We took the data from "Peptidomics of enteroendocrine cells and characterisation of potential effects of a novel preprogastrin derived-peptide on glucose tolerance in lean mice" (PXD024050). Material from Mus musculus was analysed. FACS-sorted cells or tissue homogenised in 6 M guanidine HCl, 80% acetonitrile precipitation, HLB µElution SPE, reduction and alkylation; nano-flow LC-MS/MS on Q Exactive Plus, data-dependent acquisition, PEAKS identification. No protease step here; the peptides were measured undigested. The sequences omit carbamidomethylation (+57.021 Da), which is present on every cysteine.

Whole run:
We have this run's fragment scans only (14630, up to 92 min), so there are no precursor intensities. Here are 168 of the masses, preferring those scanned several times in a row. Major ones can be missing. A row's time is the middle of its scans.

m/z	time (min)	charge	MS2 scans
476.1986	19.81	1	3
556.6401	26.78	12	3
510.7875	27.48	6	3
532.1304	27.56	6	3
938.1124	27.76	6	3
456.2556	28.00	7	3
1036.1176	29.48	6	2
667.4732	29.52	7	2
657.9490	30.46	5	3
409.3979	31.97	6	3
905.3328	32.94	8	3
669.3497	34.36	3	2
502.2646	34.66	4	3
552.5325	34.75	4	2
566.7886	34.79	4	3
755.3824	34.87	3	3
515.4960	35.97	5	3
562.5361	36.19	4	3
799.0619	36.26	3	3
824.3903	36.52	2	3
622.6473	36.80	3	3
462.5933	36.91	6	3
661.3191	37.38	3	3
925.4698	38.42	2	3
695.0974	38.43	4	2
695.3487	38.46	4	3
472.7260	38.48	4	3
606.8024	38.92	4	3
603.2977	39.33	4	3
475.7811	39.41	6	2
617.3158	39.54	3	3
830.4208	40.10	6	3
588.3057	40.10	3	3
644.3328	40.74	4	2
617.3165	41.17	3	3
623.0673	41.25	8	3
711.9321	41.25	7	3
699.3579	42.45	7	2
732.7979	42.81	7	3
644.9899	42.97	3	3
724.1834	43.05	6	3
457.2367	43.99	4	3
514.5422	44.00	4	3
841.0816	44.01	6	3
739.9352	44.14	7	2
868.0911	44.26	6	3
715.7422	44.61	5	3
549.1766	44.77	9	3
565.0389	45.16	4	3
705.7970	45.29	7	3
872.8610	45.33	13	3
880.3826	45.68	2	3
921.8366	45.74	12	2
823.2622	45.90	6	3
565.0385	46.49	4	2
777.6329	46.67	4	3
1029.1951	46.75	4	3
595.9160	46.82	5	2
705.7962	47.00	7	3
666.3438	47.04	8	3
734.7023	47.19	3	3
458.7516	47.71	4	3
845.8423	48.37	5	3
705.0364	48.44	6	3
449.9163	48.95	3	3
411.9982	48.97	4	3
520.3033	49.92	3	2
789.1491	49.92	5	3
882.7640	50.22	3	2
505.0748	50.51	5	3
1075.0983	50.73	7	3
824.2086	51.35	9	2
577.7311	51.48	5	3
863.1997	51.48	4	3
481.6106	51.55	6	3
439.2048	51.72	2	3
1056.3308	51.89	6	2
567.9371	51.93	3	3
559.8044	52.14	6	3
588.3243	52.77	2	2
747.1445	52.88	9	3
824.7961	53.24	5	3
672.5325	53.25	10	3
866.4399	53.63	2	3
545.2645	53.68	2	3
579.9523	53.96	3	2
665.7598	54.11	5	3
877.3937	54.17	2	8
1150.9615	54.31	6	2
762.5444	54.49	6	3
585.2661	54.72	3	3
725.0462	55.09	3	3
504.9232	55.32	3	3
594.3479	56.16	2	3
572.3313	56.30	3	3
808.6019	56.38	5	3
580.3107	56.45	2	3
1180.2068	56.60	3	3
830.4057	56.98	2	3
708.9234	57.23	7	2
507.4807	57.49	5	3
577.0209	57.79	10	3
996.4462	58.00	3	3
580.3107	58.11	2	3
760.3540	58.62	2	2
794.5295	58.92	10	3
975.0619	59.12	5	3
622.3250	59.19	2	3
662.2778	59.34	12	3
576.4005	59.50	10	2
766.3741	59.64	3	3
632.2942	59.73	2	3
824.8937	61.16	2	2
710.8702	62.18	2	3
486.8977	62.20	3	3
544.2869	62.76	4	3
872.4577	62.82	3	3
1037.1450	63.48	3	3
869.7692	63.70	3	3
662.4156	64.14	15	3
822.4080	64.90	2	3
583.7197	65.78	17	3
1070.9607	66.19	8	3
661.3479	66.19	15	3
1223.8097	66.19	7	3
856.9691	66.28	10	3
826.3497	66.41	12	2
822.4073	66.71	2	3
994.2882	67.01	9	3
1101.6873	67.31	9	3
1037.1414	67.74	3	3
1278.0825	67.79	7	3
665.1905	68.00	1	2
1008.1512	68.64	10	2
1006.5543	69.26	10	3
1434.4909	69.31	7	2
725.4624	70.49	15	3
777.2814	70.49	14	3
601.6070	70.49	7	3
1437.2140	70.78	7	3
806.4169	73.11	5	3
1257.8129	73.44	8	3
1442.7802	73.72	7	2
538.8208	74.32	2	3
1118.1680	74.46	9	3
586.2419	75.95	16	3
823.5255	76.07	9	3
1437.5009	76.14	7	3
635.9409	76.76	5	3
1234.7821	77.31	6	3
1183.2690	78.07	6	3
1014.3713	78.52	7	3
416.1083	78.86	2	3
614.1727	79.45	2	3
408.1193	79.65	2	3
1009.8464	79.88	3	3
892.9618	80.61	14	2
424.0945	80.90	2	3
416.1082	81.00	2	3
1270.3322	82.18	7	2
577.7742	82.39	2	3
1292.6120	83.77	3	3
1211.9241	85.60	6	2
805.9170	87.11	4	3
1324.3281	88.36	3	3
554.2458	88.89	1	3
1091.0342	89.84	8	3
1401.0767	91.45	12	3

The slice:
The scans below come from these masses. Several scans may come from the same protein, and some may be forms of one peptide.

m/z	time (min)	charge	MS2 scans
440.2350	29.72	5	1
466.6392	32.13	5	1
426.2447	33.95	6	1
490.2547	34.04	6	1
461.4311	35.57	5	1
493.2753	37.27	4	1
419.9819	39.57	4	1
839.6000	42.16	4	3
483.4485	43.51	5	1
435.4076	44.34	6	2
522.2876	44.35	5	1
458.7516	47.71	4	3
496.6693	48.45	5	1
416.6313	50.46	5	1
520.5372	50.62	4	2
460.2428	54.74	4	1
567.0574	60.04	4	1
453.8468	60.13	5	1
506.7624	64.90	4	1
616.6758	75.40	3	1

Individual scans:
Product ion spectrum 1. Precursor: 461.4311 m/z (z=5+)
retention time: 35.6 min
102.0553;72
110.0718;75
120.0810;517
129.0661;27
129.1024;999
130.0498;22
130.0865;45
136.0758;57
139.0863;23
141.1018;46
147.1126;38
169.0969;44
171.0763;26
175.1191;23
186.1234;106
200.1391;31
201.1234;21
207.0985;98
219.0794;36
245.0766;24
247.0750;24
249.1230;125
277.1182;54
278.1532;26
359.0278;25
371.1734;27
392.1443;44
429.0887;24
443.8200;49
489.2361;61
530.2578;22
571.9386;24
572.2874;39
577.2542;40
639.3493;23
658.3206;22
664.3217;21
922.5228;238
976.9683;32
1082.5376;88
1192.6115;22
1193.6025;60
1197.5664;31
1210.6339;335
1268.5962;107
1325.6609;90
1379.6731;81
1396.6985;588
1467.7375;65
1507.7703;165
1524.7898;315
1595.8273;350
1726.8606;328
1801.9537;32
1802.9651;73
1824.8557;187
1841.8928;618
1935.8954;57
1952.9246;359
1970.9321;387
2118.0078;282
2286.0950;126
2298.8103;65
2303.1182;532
What each peak is: 147.1126 y1 +K, 278.1532 y2 +M, 1082.5376 y8, 1210.6339 y9 +K, 1325.6609 y10 +D, 1396.6985 y11 +A, 1524.7898 y12 +K, 1595.8273 y13 +A, 1726.8606 y14 +M, 1841.8928 y15 +D, 1970.9321 y16 +E, 2118.0078 y17 +F, 186.1234 b2 +GK, 577.2542 b5 +FED, 129.1024 y1-H2O, 130.0865 y1-NH3, 1193.6025 y9-NH3, 1379.6731 y11-NH3, 1507.7703 y12-NH3, 1824.8557 y15-NH3, 1952.9246 y16-H2O, 976.9683 y16-H2O++, 169.0969 b2-NH3, 2303.1182 precursor, 200.1391 internal-AK, 219.0794 internal-DM-CO, 245.0766 internal-ED, 247.0750 internal-DM, 249.1230 internal-FE-CO, 277.1182 internal-FE, 392.1443 internal-FED, 102.0553 imm(E), 120.0810 imm(F), 136.0758 imm(Y)
Potential peptides:
1. GKFEDMAKADKARYEREMK, probability 0.99

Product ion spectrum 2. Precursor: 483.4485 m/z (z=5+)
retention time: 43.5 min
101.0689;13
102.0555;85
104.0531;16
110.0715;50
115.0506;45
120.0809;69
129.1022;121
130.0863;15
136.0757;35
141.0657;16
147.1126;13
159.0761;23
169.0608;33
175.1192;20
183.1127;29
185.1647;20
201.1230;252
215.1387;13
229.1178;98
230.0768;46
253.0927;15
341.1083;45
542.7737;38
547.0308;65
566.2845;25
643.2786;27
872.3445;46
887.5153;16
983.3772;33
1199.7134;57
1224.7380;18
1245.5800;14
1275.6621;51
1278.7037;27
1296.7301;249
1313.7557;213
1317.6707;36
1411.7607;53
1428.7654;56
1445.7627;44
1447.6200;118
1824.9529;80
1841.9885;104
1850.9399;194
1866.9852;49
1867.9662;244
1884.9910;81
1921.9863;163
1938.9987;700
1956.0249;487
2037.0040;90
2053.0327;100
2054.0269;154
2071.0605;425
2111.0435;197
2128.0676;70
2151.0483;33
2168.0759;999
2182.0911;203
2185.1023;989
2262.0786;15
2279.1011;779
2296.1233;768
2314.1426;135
What each peak is: 1313.7557 y10, 1884.9910 y15, 1956.0249 y16 +A, 2071.0605 y17 +D, 2128.0676 y18 +G, 2185.1023 y19 +G, 2314.1426 y20 +E, 229.1178 b2 +VE, 115.0506 y1-H2O, 1296.7301 y10-NH3, 1411.7607 y11-NH3, 1866.9852 y15-H2O, 1867.9662 y15-NH3, 1938.9987 y16-NH3, 2053.0327 y17-H2O, 2054.0269 y17-NH3, 2111.0435 y18-NH3, 2168.0759 y19-NH3, 2296.1233 y20-H2O, 201.1230 a2, 230.0768 internal-GGD, 102.0555 imm(E), 104.0531 imm(M)
Potential peptides:
1. VEGGDAGNREDQINRLIRRMN, probability 0.90

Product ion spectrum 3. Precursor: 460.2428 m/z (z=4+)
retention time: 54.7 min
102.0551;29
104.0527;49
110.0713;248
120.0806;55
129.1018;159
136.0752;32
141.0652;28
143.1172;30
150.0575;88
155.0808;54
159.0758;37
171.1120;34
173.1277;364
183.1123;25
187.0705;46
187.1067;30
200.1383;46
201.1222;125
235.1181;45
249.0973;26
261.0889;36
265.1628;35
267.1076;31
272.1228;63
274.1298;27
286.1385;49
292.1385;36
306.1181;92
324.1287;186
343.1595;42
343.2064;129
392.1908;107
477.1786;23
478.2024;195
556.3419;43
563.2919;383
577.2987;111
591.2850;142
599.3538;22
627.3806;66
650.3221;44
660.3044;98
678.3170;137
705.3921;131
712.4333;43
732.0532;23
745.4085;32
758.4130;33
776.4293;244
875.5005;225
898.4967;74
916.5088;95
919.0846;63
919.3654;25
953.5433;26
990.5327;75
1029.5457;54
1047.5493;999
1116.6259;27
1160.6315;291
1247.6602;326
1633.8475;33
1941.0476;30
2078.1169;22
What each peak is: 150.0575 y1 +M, 577.2987 y5, 705.3921 y6 +K, 776.4293 y7 +A, 875.5005 y8 +V, 990.5327 y9 +D, 1047.5493 y10 +G, 1160.6315 y11 +I, 1247.6602 y12 +S, 187.0705 b2 +GE, 324.1287 b3 +H, 478.2024 b5 +PG, 591.2850 b6 +L, 678.3170 b7 +S, 261.0889 y2-H2O, 758.4130 y7-H2O, 306.1181 b3-H2O, 660.3044 b7-H2O, 159.0758 a2, 563.2919 a6, 650.3221 a7, 143.1172 internal-GL-CO, 155.0808 internal-PG, 171.1120 internal-GL, 173.1277 internal-LS-CO, 183.1123 internal-LS-H2O, 200.1383 internal-AK, 201.1222 internal-LS, 235.1181 internal-HP, 249.0973 internal-EH-H2O, 267.1076 internal-EH, 272.1228 internal-GDV, 286.1385 internal-IGD, 292.1385 internal-HPG, 343.1595 internal-GDVA, 102.0551 imm(E), 104.0527 imm(M), 110.0713 imm(H)
Potential peptides:
1. GEHPGLSIGDVAKKLGEM, probability 0.99

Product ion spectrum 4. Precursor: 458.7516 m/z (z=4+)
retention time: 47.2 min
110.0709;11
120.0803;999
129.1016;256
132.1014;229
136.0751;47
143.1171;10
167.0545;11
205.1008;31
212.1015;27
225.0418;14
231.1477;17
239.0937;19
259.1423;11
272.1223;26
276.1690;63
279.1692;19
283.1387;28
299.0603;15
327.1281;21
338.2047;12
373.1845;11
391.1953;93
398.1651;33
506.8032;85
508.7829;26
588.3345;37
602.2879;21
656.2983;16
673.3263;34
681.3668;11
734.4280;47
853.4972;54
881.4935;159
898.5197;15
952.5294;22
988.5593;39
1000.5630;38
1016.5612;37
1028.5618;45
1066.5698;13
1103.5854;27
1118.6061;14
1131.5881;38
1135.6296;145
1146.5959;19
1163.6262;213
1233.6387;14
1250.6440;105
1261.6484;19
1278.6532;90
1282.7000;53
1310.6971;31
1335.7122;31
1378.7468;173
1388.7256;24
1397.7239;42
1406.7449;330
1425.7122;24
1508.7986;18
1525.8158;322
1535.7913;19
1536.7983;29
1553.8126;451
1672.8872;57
What each peak is: 132.1014 y1 +L, 279.1692 y2 +F, 276.1690 b2 +FK, 391.1953 b3 +D, 602.2879 b5 +PN, 673.3263 b6 +A, 1335.7122 b12, 1406.7449 b13 +A, 1553.8126 b14 +F, 259.1423 b2-NH3, 373.1845 b3-H2O, 656.2983 b6-NH3, 1388.7256 b13-H2O, 1535.7913 b14-H2O, 1536.7983 b14-NH3, 1378.7468 a13, 1525.8158 a14, 212.1015 internal-PN, 283.1387 internal-PNA, 327.1281 internal-DPN, 398.1651 internal-DPNA, 120.0803 imm(F)
Potential peptides:
1. FKDPNAPKRPPSAFFL, probability 0.99

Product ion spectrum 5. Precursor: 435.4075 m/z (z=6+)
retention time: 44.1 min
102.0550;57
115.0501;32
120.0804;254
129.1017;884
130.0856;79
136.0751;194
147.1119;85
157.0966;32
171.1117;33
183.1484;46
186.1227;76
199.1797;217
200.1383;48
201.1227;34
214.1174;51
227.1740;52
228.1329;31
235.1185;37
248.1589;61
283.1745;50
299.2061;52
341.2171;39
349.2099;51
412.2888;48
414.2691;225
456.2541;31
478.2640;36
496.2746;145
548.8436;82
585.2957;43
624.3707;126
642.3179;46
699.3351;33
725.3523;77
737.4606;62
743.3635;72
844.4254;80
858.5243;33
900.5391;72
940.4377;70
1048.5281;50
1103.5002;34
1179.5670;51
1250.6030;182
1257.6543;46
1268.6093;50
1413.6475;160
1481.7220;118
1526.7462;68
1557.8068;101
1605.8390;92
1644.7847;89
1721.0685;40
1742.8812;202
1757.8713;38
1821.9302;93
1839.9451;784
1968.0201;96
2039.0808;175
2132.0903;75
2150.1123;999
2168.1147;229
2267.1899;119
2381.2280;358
What each peak is: 147.1119 y1 +K, 248.1589 y2 +T, 349.2099 y3 +T, 496.2746 y4 +F, 624.3707 y5 +K, 1605.8390 y13, 1742.8812 y14 +H, 1839.9451 y15 +P, 2039.0808 y17 +AK, 2168.1147 y18 +E, 2267.1899 y19 +V, 2381.2280 y21 +GG, 227.1740 b2 +II, 341.2171 b4 +GG, 129.1017 y1-H2O, 130.0856 y1-NH3, 478.2640 y4-H2O, 1821.9302 y15-H2O, 2150.1123 y18-H2O, 199.1797 a2, 115.0501 internal-GG, 157.0966 internal-GV, 171.1117 internal-IG, 200.1383 internal-AK, 214.1174 internal-GGV, 228.1329 internal-IGG, 235.1185 internal-PH, 102.0550 imm(E), 120.0804 imm(F), 136.0751 imm(Y)
Potential peptides:
1. IIGGVEAKPHSRPYMAYLKFTTK, probability 0.99

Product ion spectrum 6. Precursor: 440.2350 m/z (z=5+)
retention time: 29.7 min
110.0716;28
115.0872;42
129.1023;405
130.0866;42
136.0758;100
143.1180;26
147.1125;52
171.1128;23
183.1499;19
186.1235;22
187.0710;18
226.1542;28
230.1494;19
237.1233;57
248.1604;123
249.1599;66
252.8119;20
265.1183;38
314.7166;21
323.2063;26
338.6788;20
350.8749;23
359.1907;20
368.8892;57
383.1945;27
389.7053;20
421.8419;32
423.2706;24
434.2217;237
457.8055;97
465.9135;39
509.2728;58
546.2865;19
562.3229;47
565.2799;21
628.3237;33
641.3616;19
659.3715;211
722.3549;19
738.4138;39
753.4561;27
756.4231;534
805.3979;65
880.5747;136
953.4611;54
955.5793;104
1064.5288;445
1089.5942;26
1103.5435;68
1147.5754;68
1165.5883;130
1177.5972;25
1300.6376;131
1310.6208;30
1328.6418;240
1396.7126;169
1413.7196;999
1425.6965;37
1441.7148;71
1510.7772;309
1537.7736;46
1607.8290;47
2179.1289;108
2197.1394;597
What each peak is: 147.1125 y1 +K, 248.1604 y2 +T, 434.2217 y4 +GE, 562.3229 y5 +K, 659.3715 y6 +P, 756.4231 y7 +P, 252.8119 y7+++, 338.6788 b5++, 805.3979 b6 +E, 1064.5288 b8 +MK, 1165.5883 b9 +T, 1328.6418 b10 +Y, 1441.7148 b11 +I, 129.1023 y1-H2O, 130.0866 y1-NH3, 230.1494 y2-H2O, 359.1907 y3-H2O, 641.3616 y6-H2O, 738.4138 y7-H2O, 1147.5754 b9-H2O, 1310.6208 b10-H2O, 1300.6376 a10, 1413.7196 a11, 2197.1394 precursor, 323.2063 internal-PPK, 509.2728 internal-PPKGE, 136.0758 imm(Y)
Potential peptides:
1. ARYEREMKTYIPPKGETK, probability 0.99

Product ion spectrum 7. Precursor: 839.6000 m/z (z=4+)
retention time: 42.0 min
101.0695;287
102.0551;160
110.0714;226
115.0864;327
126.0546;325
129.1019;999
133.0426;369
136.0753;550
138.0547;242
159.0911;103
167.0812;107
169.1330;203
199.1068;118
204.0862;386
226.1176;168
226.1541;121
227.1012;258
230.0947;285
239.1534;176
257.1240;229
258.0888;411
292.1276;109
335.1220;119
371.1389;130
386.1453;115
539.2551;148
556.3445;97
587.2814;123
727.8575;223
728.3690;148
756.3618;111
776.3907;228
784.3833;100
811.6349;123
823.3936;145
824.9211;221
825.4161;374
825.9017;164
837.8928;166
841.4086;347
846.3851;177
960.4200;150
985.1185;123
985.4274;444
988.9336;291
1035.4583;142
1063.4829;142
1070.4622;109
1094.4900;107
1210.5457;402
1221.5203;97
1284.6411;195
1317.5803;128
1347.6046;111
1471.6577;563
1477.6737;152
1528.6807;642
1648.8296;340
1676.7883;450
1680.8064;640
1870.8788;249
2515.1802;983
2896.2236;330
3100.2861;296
What each peak is: none made
Potential peptides: unidentified

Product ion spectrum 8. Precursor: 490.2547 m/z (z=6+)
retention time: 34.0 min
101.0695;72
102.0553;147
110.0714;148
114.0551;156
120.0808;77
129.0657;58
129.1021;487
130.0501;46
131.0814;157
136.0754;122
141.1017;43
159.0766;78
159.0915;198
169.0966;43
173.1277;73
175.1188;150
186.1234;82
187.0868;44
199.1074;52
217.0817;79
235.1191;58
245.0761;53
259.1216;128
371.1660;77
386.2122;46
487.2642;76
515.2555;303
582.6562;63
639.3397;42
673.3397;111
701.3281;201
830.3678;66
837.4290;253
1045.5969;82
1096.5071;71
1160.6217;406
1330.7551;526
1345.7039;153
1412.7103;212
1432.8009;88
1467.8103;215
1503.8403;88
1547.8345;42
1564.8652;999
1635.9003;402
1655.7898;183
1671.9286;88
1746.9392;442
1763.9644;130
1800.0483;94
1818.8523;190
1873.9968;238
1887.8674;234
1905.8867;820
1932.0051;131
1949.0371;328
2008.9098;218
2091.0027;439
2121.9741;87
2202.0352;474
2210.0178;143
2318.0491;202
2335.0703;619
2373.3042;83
What each peak is: 175.1188 y1 +R, 1330.7551 y10, 1467.8103 y11 +H, 1564.8652 y12 +P, 1635.9003 y13 +A, 1763.9644 y14 +Q, 1949.0371 y16 +GQ, 386.2122 b3 +TRQ, 515.2555 b4 +E, 701.3281 b5 +W, 830.3678 b6 +E, 1547.8345 y12-NH3, 1746.9392 y14-NH3, 1873.9968 y15-H2O, 1932.0051 y16-NH3, 673.3397 a5, 101.0695 imm(Q), 102.0553 imm(E), 110.0714 imm(H), 120.0808 imm(F), 159.0915 imm(W)
Potential peptides:
1. TRQEWESAGQQAPHPREIFKQKER, probability 0.90

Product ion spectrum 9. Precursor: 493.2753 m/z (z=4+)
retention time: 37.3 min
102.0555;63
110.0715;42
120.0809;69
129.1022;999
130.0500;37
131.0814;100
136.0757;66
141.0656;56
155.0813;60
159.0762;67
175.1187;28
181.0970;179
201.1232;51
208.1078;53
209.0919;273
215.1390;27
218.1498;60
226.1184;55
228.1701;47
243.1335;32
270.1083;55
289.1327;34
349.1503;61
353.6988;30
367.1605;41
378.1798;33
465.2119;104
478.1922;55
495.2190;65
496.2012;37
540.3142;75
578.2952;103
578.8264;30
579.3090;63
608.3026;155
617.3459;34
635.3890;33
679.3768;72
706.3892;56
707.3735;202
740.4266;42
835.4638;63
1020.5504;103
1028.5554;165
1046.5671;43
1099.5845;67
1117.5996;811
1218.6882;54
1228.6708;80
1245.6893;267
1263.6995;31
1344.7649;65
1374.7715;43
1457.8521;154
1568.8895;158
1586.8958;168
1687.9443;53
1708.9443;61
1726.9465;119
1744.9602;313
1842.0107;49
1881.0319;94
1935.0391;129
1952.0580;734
What each peak is: 218.1498 y2 +KA, 378.1798 y3 +C, 465.2119 y4 +S, 578.2952 y5 +L, 706.3892 y6 +K, 353.6988 y6++, 1020.5504 y10, 1117.5996 y11 +P, 1245.6893 y12 +K, 1344.7649 y13 +V, 1457.8521 y14 +L, 1586.8958 y15 +E, 1687.9443 y16 +T, 1744.9602 y17 +G, 1842.0107 y18 +P, 226.1184 b2 +QP, 1881.0319 b18, 201.1232 y2-NH3, 1099.5845 y11-H2O, 1228.6708 y12-NH3, 1568.8895 y15-H2O, 1726.9465 y17-H2O, 208.1078 b2-H2O, 209.0919 b2-NH3, 367.1605 b4-NH3, 495.2190 b5-H2O, 496.2012 b5-NH3, 608.3026 b6-H2O, 707.3735 b7-H2O, 835.4638 b8-H2O, 1374.7715 b14-H2O, 131.0814 internal-GT-CO, 141.0656 internal-GT-H2O, 155.0813 internal-PG, 159.0762 internal-GT, 215.1390 internal-EL-CO, 228.1701 internal-VK, 243.1335 internal-EL, 289.1327 internal-CK, 540.3142 internal-PGASVK, 102.0555 imm(E)
Potential peptides:
1. QPGTELVKPGASVKLSCKA, probability 0.98

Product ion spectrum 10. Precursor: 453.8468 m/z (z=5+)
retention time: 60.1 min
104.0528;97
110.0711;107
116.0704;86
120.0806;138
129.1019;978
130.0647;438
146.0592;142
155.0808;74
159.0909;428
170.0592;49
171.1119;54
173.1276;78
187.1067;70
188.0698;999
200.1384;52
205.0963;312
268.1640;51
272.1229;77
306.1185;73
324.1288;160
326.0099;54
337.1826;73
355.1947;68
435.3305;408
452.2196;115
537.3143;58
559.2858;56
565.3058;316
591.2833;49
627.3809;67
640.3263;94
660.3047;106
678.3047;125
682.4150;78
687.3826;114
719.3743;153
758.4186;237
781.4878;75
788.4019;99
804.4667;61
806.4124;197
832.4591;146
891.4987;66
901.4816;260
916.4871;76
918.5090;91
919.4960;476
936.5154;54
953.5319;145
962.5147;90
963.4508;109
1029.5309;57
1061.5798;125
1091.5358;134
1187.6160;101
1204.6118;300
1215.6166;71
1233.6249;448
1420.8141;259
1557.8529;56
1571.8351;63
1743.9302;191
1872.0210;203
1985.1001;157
What each peak is: 205.0963 y1 +W, 962.5147 y8, 1061.5798 y9 +V, 1233.6249 y11 +GD, 565.3058 b5, 719.3743 b7 +PG, 832.4591 b8 +L, 919.4960 b9 +S, 1204.6118 b12 +IGD, 1215.6166 y11-H2O, 901.4816 b9-H2O, 1187.6160 b12-NH3, 537.3143 a5, 804.4667 a8, 891.4987 a9, 268.1640 internal-PGL, 272.1229 internal-GDV, 306.1185 internal-GEH-H2O, 324.1288 internal-GEH, 355.1947 internal-PGLS, 452.2196 internal-KGEH, 104.0528 imm(M), 110.0711 imm(H), 159.0909 imm(W)
Potential peptides:
1. IKGEHPGLSIGDVAKKLGEMW, probability 0.90

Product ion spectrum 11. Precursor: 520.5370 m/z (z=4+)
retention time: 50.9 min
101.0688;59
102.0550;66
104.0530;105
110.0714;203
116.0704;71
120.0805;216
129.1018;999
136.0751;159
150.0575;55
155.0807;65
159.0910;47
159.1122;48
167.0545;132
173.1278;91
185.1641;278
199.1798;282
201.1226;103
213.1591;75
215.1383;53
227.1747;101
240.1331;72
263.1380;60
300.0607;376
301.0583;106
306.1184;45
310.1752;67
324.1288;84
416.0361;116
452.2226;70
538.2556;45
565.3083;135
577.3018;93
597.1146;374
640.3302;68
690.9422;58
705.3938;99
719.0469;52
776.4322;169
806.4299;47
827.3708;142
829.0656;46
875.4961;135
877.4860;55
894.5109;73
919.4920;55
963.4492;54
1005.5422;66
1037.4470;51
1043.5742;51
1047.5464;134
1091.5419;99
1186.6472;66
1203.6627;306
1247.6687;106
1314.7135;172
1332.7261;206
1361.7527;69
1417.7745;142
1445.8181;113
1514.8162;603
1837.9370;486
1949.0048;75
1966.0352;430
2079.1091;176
Compared with scan 10, the neutral mass is about 186.08 Da lighter. Recurring here: that scan's b5 and b9. Shifted by that mass: scan 10's y8 to 776.4322 (y7 here), y9 to 875.4961 (y8 here), y11 to 1047.5464 (y10 here).
What each peak is: 150.0575 y1 +M, 577.3018 y5, 705.3938 y6 +K, 776.4322 y7 +A, 875.4961 y8 +V, 1047.5464 y10 +GD, 1247.6687 y12 +SI, 1417.7745 y14 +GL, 1514.8162 y15 +P, 1837.9370 y18 +GEH, 1966.0352 y19 +K, 565.3083 b5, 919.4920 b9, 1949.0048 y19-NH3, 2079.1091 precursor, 306.1184 internal-GEH-H2O, 324.1288 internal-GEH, 452.2226 internal-KGEH, 102.0550 imm(E), 104.0530 imm(M), 110.0714 imm(H)
Potential peptides:
1. IKGEHPGLSIGDVAKKLGEM, probability 0.99

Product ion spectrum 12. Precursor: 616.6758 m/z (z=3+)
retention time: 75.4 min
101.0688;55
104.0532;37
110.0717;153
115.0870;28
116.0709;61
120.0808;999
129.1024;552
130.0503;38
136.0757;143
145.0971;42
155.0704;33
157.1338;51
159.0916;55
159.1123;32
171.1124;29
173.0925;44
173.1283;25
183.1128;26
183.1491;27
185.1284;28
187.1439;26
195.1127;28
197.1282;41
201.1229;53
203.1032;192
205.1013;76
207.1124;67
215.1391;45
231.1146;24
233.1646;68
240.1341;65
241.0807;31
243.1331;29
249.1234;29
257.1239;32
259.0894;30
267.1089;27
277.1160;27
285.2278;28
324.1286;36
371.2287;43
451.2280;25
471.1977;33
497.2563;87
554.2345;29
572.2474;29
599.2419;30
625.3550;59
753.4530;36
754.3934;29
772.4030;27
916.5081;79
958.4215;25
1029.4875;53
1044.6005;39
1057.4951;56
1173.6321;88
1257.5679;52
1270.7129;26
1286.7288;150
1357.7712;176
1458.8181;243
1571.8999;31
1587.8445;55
What each peak is: 497.2563 y5, 625.3550 y6 +K, 753.4530 y7 +K, 916.5081 y8 +Y, 1044.6005 y9 +K, 1173.6321 y10 +E, 1286.7288 y11 +I, 1357.7712 y12 +A, 1458.8181 y13 +T, 1571.8999 y14 +L, 277.1160 b2 +EF, 249.1234 a2, 145.0971 internal-TA-CO, 157.1338 internal-AI-CO, 173.0925 internal-TA, 185.1284 internal-AI, 187.1439 internal-LT-CO, 197.1282 internal-LT-H2O, 215.1391 internal-LT, 243.1331 internal-IE, 371.2287 internal-IEK, 110.0717 imm(H), 120.0808 imm(F), 136.0757 imm(Y)
Potential peptides:
1. EFLTAIEKYKKGHRAG, probability 0.99

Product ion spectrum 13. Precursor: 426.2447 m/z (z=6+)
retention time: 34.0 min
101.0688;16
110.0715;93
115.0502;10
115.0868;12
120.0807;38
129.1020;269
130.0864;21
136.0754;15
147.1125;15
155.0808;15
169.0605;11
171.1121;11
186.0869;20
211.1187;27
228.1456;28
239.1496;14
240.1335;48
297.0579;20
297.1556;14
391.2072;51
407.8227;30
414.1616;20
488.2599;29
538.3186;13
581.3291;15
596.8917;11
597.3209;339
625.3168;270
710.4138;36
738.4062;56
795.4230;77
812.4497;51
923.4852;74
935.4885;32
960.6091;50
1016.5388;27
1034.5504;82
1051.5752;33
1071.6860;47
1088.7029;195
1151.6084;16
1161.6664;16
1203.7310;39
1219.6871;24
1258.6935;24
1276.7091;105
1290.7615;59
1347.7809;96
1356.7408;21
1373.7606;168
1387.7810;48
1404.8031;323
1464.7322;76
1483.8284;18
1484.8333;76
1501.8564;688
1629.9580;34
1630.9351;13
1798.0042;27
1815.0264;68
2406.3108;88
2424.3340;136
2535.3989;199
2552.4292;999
What each peak is: 147.1125 y1 +K, 1088.7029 y8, 1203.7310 y9 +D, 1290.7615 y10 +S, 1347.7809 y11 +G, 1404.8031 y12 +G, 1501.8564 y13 +P, 1629.9580 y14 +K, 1815.0264 y16 +GQ, 228.1456 b2 +AR, 391.2072 b3 +Y, 488.2599 b4 +P, 625.3168 b5 +H, 738.4062 b6 +L, 795.4230 b7 +G, 923.4852 b8 +Q, 1051.5752 b9 +K, 1464.7322 b14, 2406.3108 b21, 129.1020 y1-H2O, 130.0864 y1-NH3, 1071.6860 y8-NH3, 1387.7810 y12-NH3, 1484.8333 y13-NH3, 1798.0042 y16-NH3, 211.1187 b2-NH3, 1034.5504 b9-NH3, 597.3209 a5, 1276.7091 precursor++, 2552.4292 precursor, 115.0502 internal-GG, 155.0808 internal-PG, 171.1121 internal-LG, 186.0869 internal-GQ, 414.1616 internal-PGGSD, 110.0715 imm(H), 120.0807 imm(F), 136.0754 imm(Y)
Potential peptides:
1. ARYPHLGQKPGGSDFLRKRLQK, probability 0.99

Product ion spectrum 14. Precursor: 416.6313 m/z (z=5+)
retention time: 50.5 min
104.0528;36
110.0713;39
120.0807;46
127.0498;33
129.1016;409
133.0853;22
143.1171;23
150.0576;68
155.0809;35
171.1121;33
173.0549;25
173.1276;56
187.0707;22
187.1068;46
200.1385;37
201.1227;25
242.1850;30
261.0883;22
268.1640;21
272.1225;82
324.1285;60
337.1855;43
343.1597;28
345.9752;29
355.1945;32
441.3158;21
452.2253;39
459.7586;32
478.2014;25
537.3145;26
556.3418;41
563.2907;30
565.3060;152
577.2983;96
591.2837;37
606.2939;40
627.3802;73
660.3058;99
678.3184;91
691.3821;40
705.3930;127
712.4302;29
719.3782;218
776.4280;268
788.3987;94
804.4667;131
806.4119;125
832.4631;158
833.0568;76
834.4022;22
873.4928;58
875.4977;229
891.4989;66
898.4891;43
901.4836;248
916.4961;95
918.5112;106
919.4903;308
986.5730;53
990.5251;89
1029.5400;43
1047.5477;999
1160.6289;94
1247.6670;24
Same neutral mass as scan 11, at another charge and at about the same time. Recurring here: that scan's b9, y1, y5, y6, y7, y8, y10 and y12.
What each peak is: 150.0576 y1 +M, 577.2983 y5, 705.3930 y6 +K, 776.4280 y7 +A, 875.4977 y8 +V, 990.5251 y9 +D, 1047.5477 y10 +G, 1160.6289 y11 +I, 1247.6670 y12 +S, 242.1850 b2 +IK, 565.3060 b5 +GEH, 719.3782 b7 +PG, 832.4631 b8 +L, 919.4903 b9 +S, 261.0883 y2-H2O, 1029.5400 y10-H2O, 901.4836 b9-H2O, 537.3145 a5, 691.3821 a7, 804.4667 a8, 891.4989 a9, 143.1171 internal-GL-CO, 155.0809 internal-PG, 171.1121 internal-GL, 173.0549 internal-GD, 173.1276 internal-LS-CO, 187.0707 internal-GE, 200.1385 internal-AK, 201.1227 internal-LS, 268.1640 internal-PGL, 272.1225 internal-GDV, 324.1285 internal-GEH, 343.1597 internal-GDVA, 355.1945 internal-PGLS, 441.3158 internal-AKKL, 452.2253 internal-KGEH, 104.0528 imm(M), 110.0713 imm(H)
Potential peptides:
1. IKGEHPGLSIGDVAKKLGEM, probability 0.98

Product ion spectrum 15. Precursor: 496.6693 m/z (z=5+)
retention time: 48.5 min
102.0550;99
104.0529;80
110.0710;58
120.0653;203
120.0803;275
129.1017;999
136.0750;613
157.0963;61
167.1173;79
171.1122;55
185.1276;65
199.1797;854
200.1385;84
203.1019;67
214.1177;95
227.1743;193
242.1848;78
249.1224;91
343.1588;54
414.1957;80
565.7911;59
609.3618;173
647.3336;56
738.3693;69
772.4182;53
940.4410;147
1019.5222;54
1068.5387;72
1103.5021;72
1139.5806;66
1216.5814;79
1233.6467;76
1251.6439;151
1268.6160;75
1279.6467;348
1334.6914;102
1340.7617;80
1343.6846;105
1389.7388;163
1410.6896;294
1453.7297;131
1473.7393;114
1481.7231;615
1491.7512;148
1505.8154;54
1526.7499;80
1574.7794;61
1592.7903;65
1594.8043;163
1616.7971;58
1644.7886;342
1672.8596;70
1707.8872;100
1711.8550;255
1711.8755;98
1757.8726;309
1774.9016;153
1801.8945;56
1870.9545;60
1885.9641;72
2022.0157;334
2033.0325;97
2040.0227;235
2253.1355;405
Compared with scan 5, the neutral mass is about 128.09 Da lighter. The peaks in common include that scan's b2. Moved by the same mass: that scan's y2 to 120.0653 (y1 here), y15 to 1711.8550 (y14 here), y18 to 2040.0227 (y17 here), y21 to 2253.1355 (y20 here).
What each peak is: 120.0653 y1 +T, 609.3618 y5, 772.4182 y6 +Y, 1711.8550 y14, 2040.0227 y17 +EAK, 2253.1355 y20 +GGV, 227.1743 b2 +II, 1505.8154 b14, 1707.8872 b16 +MA, 1870.9545 b17 +Y, 102.0550 y1-H2O, 203.1019 y2-H2O, 2022.0157 y17-H2O, 199.1797 a2, 214.1177 internal-GGV, 343.1588 internal-GGVE, 738.3693 internal-PHSRPY, 104.0529 imm(M), 110.0710 imm(H), 120.0803 imm(F), 136.0750 imm(Y)
Potential peptides:
1. IIGGVEAKPHSRPYMAYLKFTT, probability 0.90

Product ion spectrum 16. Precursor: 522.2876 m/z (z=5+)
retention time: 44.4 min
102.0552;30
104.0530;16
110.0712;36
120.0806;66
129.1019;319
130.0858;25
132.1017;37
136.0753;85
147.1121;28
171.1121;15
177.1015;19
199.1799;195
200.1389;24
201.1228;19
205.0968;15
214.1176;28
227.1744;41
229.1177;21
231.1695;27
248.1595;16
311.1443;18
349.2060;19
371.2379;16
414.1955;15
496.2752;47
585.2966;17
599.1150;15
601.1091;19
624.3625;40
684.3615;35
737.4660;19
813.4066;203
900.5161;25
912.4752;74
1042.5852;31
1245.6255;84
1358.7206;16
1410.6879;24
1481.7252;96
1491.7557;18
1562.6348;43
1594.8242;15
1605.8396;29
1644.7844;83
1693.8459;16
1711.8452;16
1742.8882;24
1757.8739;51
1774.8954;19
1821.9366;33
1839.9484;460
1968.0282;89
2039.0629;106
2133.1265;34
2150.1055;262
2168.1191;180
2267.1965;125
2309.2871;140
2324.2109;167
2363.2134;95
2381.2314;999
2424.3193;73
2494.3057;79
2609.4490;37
The same neutral mass as scan 5, at another charge and at about the same time. The peaks in common include scan 5's y5, y13, y14, y15, y17, y18, y19 and y21.
What each peak is: 147.1121 y1 +K, 248.1595 y2 +T, 349.2060 y3 +T, 496.2752 y4 +F, 624.3625 y5 +K, 900.5161 y7 +YL, 1605.8396 y13, 1742.8882 y14 +H, 1839.9484 y15 +P, 1968.0282 y16 +K, 2039.0629 y17 +A, 2168.1191 y18 +E, 2267.1965 y19 +V, 2324.2109 y20 +G, 2381.2314 y21 +G, 2494.3057 y22 +I, 227.1744 b2 +II, 129.1019 y1-H2O, 130.0858 y1-NH3, 1821.9366 y15-H2O, 2150.1055 y18-H2O, 2363.2134 y21-H2O, 199.1799 a2, 171.1121 internal-IG, 200.1389 internal-AK, 201.1228 internal-VE-CO, 214.1176 internal-GGV, 229.1177 internal-VE, 102.0552 imm(E), 104.0530 imm(M), 110.0712 imm(H), 120.0806 imm(F), 136.0753 imm(Y)
Potential peptides:
1. IIGGVEAKPHSRPYMAYLKFTTK, probability 0.99

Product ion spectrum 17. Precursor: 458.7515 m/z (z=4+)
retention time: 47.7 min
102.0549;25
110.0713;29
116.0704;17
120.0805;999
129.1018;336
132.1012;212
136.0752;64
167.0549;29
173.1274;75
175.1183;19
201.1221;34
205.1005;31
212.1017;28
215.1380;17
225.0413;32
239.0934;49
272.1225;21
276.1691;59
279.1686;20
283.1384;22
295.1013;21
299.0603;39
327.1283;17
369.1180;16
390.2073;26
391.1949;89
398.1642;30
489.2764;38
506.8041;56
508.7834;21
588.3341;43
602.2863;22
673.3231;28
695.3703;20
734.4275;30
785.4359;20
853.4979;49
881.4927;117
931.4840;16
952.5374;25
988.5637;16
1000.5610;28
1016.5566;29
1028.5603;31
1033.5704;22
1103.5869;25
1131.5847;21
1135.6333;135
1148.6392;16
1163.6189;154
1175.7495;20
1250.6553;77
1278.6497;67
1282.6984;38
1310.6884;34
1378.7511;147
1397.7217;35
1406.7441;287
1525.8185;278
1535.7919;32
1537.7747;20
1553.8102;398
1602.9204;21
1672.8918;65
Same precursor as scan 4. Shared peaks include scan 4's b2, b3, b5, b6, b13, b14, y1 and y2.
What each peak is: 132.1012 y1 +L, 279.1686 y2 +F, 276.1691 b2 +FK, 391.1949 b3 +D, 602.2863 b5 +PN, 673.3231 b6 +A, 1406.7441 b13, 1553.8102 b14 +F, 1535.7919 b14-H2O, 1378.7511 a13, 1525.8185 a14, 212.1017 internal-PN, 283.1384 internal-PNA, 327.1283 internal-DPN, 398.1642 internal-DPNA, 120.0805 imm(F)
Potential peptides:
1. FKDPNAPKRPPSAFFL, probability 0.90

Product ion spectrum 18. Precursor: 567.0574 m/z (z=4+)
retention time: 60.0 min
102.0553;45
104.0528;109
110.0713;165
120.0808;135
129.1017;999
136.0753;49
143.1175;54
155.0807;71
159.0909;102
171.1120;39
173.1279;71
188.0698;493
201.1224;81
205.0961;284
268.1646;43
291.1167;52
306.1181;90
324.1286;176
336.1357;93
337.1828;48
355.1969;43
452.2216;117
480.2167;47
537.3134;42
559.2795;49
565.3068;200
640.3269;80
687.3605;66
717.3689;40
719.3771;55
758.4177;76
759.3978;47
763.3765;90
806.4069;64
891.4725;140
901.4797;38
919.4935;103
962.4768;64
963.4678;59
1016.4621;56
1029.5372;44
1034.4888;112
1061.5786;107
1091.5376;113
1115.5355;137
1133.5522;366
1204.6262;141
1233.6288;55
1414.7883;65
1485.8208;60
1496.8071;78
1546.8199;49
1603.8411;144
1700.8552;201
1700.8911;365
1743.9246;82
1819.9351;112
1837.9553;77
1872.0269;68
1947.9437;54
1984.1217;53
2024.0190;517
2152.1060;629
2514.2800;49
Same neutral mass as scan 10, at another charge and at about the same time. The peaks in common include scan 10's b5, b7, b9, b12, y1, y9 and y11.
What each peak is: 205.0961 y1 +W, 336.1357 y2 +M, 763.3765 y6, 891.4725 y7 +K, 1061.5786 y9 +VA, 1233.6288 y11 +GD, 717.3689 y13++ +SI, 1546.8199 y14 +L, 1603.8411 y15 +G, 1700.8911 y16 +P, 1837.9553 y17 +H, 2024.0190 y19 +GE, 2152.1060 y20 +K, 565.3068 b5, 719.3771 b7 +PG, 919.4935 b9 +LS, 1204.6262 b12 +IGD, 1819.9351 y17-H2O, 901.4797 b9-H2O, 537.3134 a5, 143.1175 internal-GL-CO, 155.0807 internal-PG, 171.1120 internal-GL, 173.1279 internal-LS-CO, 201.1224 internal-LS, 268.1646 internal-PGL, 306.1181 internal-GEH-H2O, 324.1286 internal-GEH, 355.1969 internal-PGLS, 452.2216 internal-KGEH, 102.0553 imm(E), 104.0528 imm(M), 110.0713 imm(H), 159.0909 imm(W)
Potential peptides:
1. IKGEHPGLSIGDVAKKLGEMW, probability 0.99

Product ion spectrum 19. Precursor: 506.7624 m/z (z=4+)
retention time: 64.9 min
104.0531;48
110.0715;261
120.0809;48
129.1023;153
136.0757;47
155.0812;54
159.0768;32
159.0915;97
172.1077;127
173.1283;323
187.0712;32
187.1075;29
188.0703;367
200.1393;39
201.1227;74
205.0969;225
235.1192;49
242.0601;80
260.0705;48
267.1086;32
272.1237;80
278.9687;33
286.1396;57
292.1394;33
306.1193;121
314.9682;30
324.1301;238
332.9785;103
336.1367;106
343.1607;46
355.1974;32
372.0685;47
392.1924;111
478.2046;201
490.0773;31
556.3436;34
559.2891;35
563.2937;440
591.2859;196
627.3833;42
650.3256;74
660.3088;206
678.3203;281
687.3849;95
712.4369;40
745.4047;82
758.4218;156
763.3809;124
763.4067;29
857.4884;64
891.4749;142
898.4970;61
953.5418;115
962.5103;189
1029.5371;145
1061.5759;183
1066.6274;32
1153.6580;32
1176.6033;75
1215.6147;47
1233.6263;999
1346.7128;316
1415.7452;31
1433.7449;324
Compared with scan 3, the neutral mass is about 186.08 Da heavier. Recurring here: that scan's b2, b3, b5, b6 and b7. Shifted by that mass: scan 3's y1 to 336.1367 (y2 here), y5 to 763.3809 (y6 here), y6 to 891.4749 (y7 here), y7 to 962.5103 (y8 here), y8 to 1061.5759 (y9 here).
What each peak is: 205.0969 y1 +W, 336.1367 y2 +M, 763.3809 y6, 891.4749 y7 +K, 962.5103 y8 +A, 1061.5759 y9 +V, 1176.6033 y10 +D, 1233.6263 y11 +G, 1346.7128 y12 +I, 1433.7449 y13 +S, 187.0712 b2 +GE, 324.1301 b3 +H, 478.2046 b5 +PG, 591.2859 b6 +L, 678.3203 b7 +S, 1215.6147 y11-H2O, 1415.7452 y13-H2O, 306.1193 b3-H2O, 660.3088 b7-H2O, 159.0768 a2, 563.2937 a6, 650.3256 a7, 155.0812 internal-PG, 173.1283 internal-LS-CO, 200.1393 internal-AK, 201.1227 internal-LS, 235.1192 internal-HP, 267.1086 internal-EH, 272.1237 internal-GDV, 286.1396 internal-IGD, 292.1394 internal-HPG, 343.1607 internal-GDVA, 355.1974 internal-PGLS, 104.0531 imm(M), 110.0715 imm(H), 159.0915 imm(W)
Potential peptides:
1. GEHPGLSIGDVAKKLGEMW, probability 0.99

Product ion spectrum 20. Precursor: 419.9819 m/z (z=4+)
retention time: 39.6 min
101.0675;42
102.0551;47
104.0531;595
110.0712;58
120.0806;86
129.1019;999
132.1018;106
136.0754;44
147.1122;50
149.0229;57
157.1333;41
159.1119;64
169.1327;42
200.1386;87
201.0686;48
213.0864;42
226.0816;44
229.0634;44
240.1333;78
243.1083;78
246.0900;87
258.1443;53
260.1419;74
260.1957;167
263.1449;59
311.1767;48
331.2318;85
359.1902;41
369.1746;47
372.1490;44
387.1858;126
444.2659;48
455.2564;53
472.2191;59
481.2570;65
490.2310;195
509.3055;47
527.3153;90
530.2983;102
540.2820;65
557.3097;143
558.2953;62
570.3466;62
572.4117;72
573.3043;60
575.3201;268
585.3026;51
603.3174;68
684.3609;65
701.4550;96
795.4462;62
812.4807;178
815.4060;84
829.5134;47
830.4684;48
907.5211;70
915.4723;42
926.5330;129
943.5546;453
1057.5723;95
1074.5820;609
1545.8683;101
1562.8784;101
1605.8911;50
What each peak is: 132.1018 y1 +L, 260.1957 y2 +K, 331.2318 y3 +A, 572.4117 y5 +KL, 701.4550 y6 +E, 829.5134 y7 +Q, 943.5546 y8 +N, 1545.8683 y13, 260.1419 b2 +MK, 490.2310 b4 +ET, 603.3174 b5 +I, 812.4807 y7-NH3, 926.5330 y8-NH3, 1057.5723 y9-NH3, 472.2191 b4-H2O, 585.3026 b5-H2O, 575.3201 a5, 200.1386 internal-AK, 240.1333 internal-KE-H2O, 243.1083 internal-NQ, 246.0900 internal-MN, 258.1443 internal-KE, 359.1902 internal-KET, 372.1490 internal-NQE, 102.0551 imm(E), 104.0531 imm(M)
Potential peptides:
1. MKETIMNQEKLAKL, probability 0.99

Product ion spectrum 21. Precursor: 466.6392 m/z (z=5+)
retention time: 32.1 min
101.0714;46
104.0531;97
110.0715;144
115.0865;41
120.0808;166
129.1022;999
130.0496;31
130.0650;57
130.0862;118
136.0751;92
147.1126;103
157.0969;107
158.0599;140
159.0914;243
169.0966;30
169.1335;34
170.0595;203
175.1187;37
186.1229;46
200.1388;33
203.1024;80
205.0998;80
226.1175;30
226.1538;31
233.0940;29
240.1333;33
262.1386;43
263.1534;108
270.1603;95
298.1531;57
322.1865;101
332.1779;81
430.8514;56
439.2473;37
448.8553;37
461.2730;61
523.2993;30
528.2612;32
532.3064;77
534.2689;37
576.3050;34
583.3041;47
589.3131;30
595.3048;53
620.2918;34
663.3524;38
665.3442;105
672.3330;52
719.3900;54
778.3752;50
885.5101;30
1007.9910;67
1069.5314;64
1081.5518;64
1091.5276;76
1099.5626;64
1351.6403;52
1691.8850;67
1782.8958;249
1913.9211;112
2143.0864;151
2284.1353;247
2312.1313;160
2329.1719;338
What each peak is: 147.1126 y1 +K, 262.1386 y2 +D, 461.2730 y4 +KA, 532.3064 y5 +A, 663.3524 y6 +M, 332.1779 y6++, 778.3752 y7 +D, 1782.8958 y16, 1913.9211 y17 +M, 1007.9910 y18++ +T, 672.3330 y18+++, 2143.0864 y19 +K, 129.1022 y1-H2O, 130.0862 y1-NH3, 298.1531 b2-NH3, 2329.1719 precursor, 104.0531 imm(M), 120.0808 imm(F), 159.0914 imm(W)
Potential peptides:
1. WKTMSAKEKGKFEDMAKADK, probability 0.99

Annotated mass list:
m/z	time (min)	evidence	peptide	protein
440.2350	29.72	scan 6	ARYEREMKTYIPPKGETK	Hmgb1
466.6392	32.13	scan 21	WKTMSAKEKGKFEDMAKADK	Hmgb1
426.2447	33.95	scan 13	ARYPHLGQKPGGSDFLRKRLQK	Arpp19
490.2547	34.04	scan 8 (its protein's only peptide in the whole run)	TRQEWESAGQQAPHPREIFKQKER	Dbnl (rests on one peptide)
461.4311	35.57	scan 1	GKFEDMAKADKARYEREMK	Hmgb1
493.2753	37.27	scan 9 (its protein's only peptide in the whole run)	QPGTELVKPGASVKLSCKA	Ig heavy chain V region 23 (P01748) (rests on one peptide)
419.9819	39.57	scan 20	MKETIMNQEKLAKL	Btf3
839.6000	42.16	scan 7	no label	-
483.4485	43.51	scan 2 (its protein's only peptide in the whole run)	VEGGDAGNREDQINRLIRRMN	Rpl7 (rests on one peptide)
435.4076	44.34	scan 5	IIGGVEAKPHSRPYMAYLKFTTK	Mcpt2
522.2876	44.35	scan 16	IIGGVEAKPHSRPYMAYLKFTTK	Mcpt2
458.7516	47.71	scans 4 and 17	FKDPNAPKRPPSAFFL	Hmgb1
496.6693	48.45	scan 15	IIGGVEAKPHSRPYMAYLKFTT	Mcpt2
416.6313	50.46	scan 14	IKGEHPGLSIGDVAKKLGEM	Hmgb1
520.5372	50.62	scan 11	IKGEHPGLSIGDVAKKLGEM	Hmgb1
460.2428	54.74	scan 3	GEHPGLSIGDVAKKLGEM	Hmgb1
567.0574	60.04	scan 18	IKGEHPGLSIGDVAKKLGEMW	Hmgb1
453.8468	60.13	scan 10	IKGEHPGLSIGDVAKKLGEMW	Hmgb1
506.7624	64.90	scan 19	GEHPGLSIGDVAKKLGEMW	Hmgb1
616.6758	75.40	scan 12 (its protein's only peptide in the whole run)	EFLTAIEKYKKGHRAG	Calm4 (rests on one peptide)

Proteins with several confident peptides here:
- Scans 1, 3, 4, 6, 10, 11, 14, 17, 18, 19 and 21: 8 peptides of High mobility group protein B1 (Hmgb1, P63158). These scans cover residues 49-86, 89-104 and 113-133 of its 215 residues.
- Scans 5, 15 and 16: 2 peptides of Mast cell protease 2 (Mcpt2, P15119). These scans cover residues 21-43 of its 244 residues.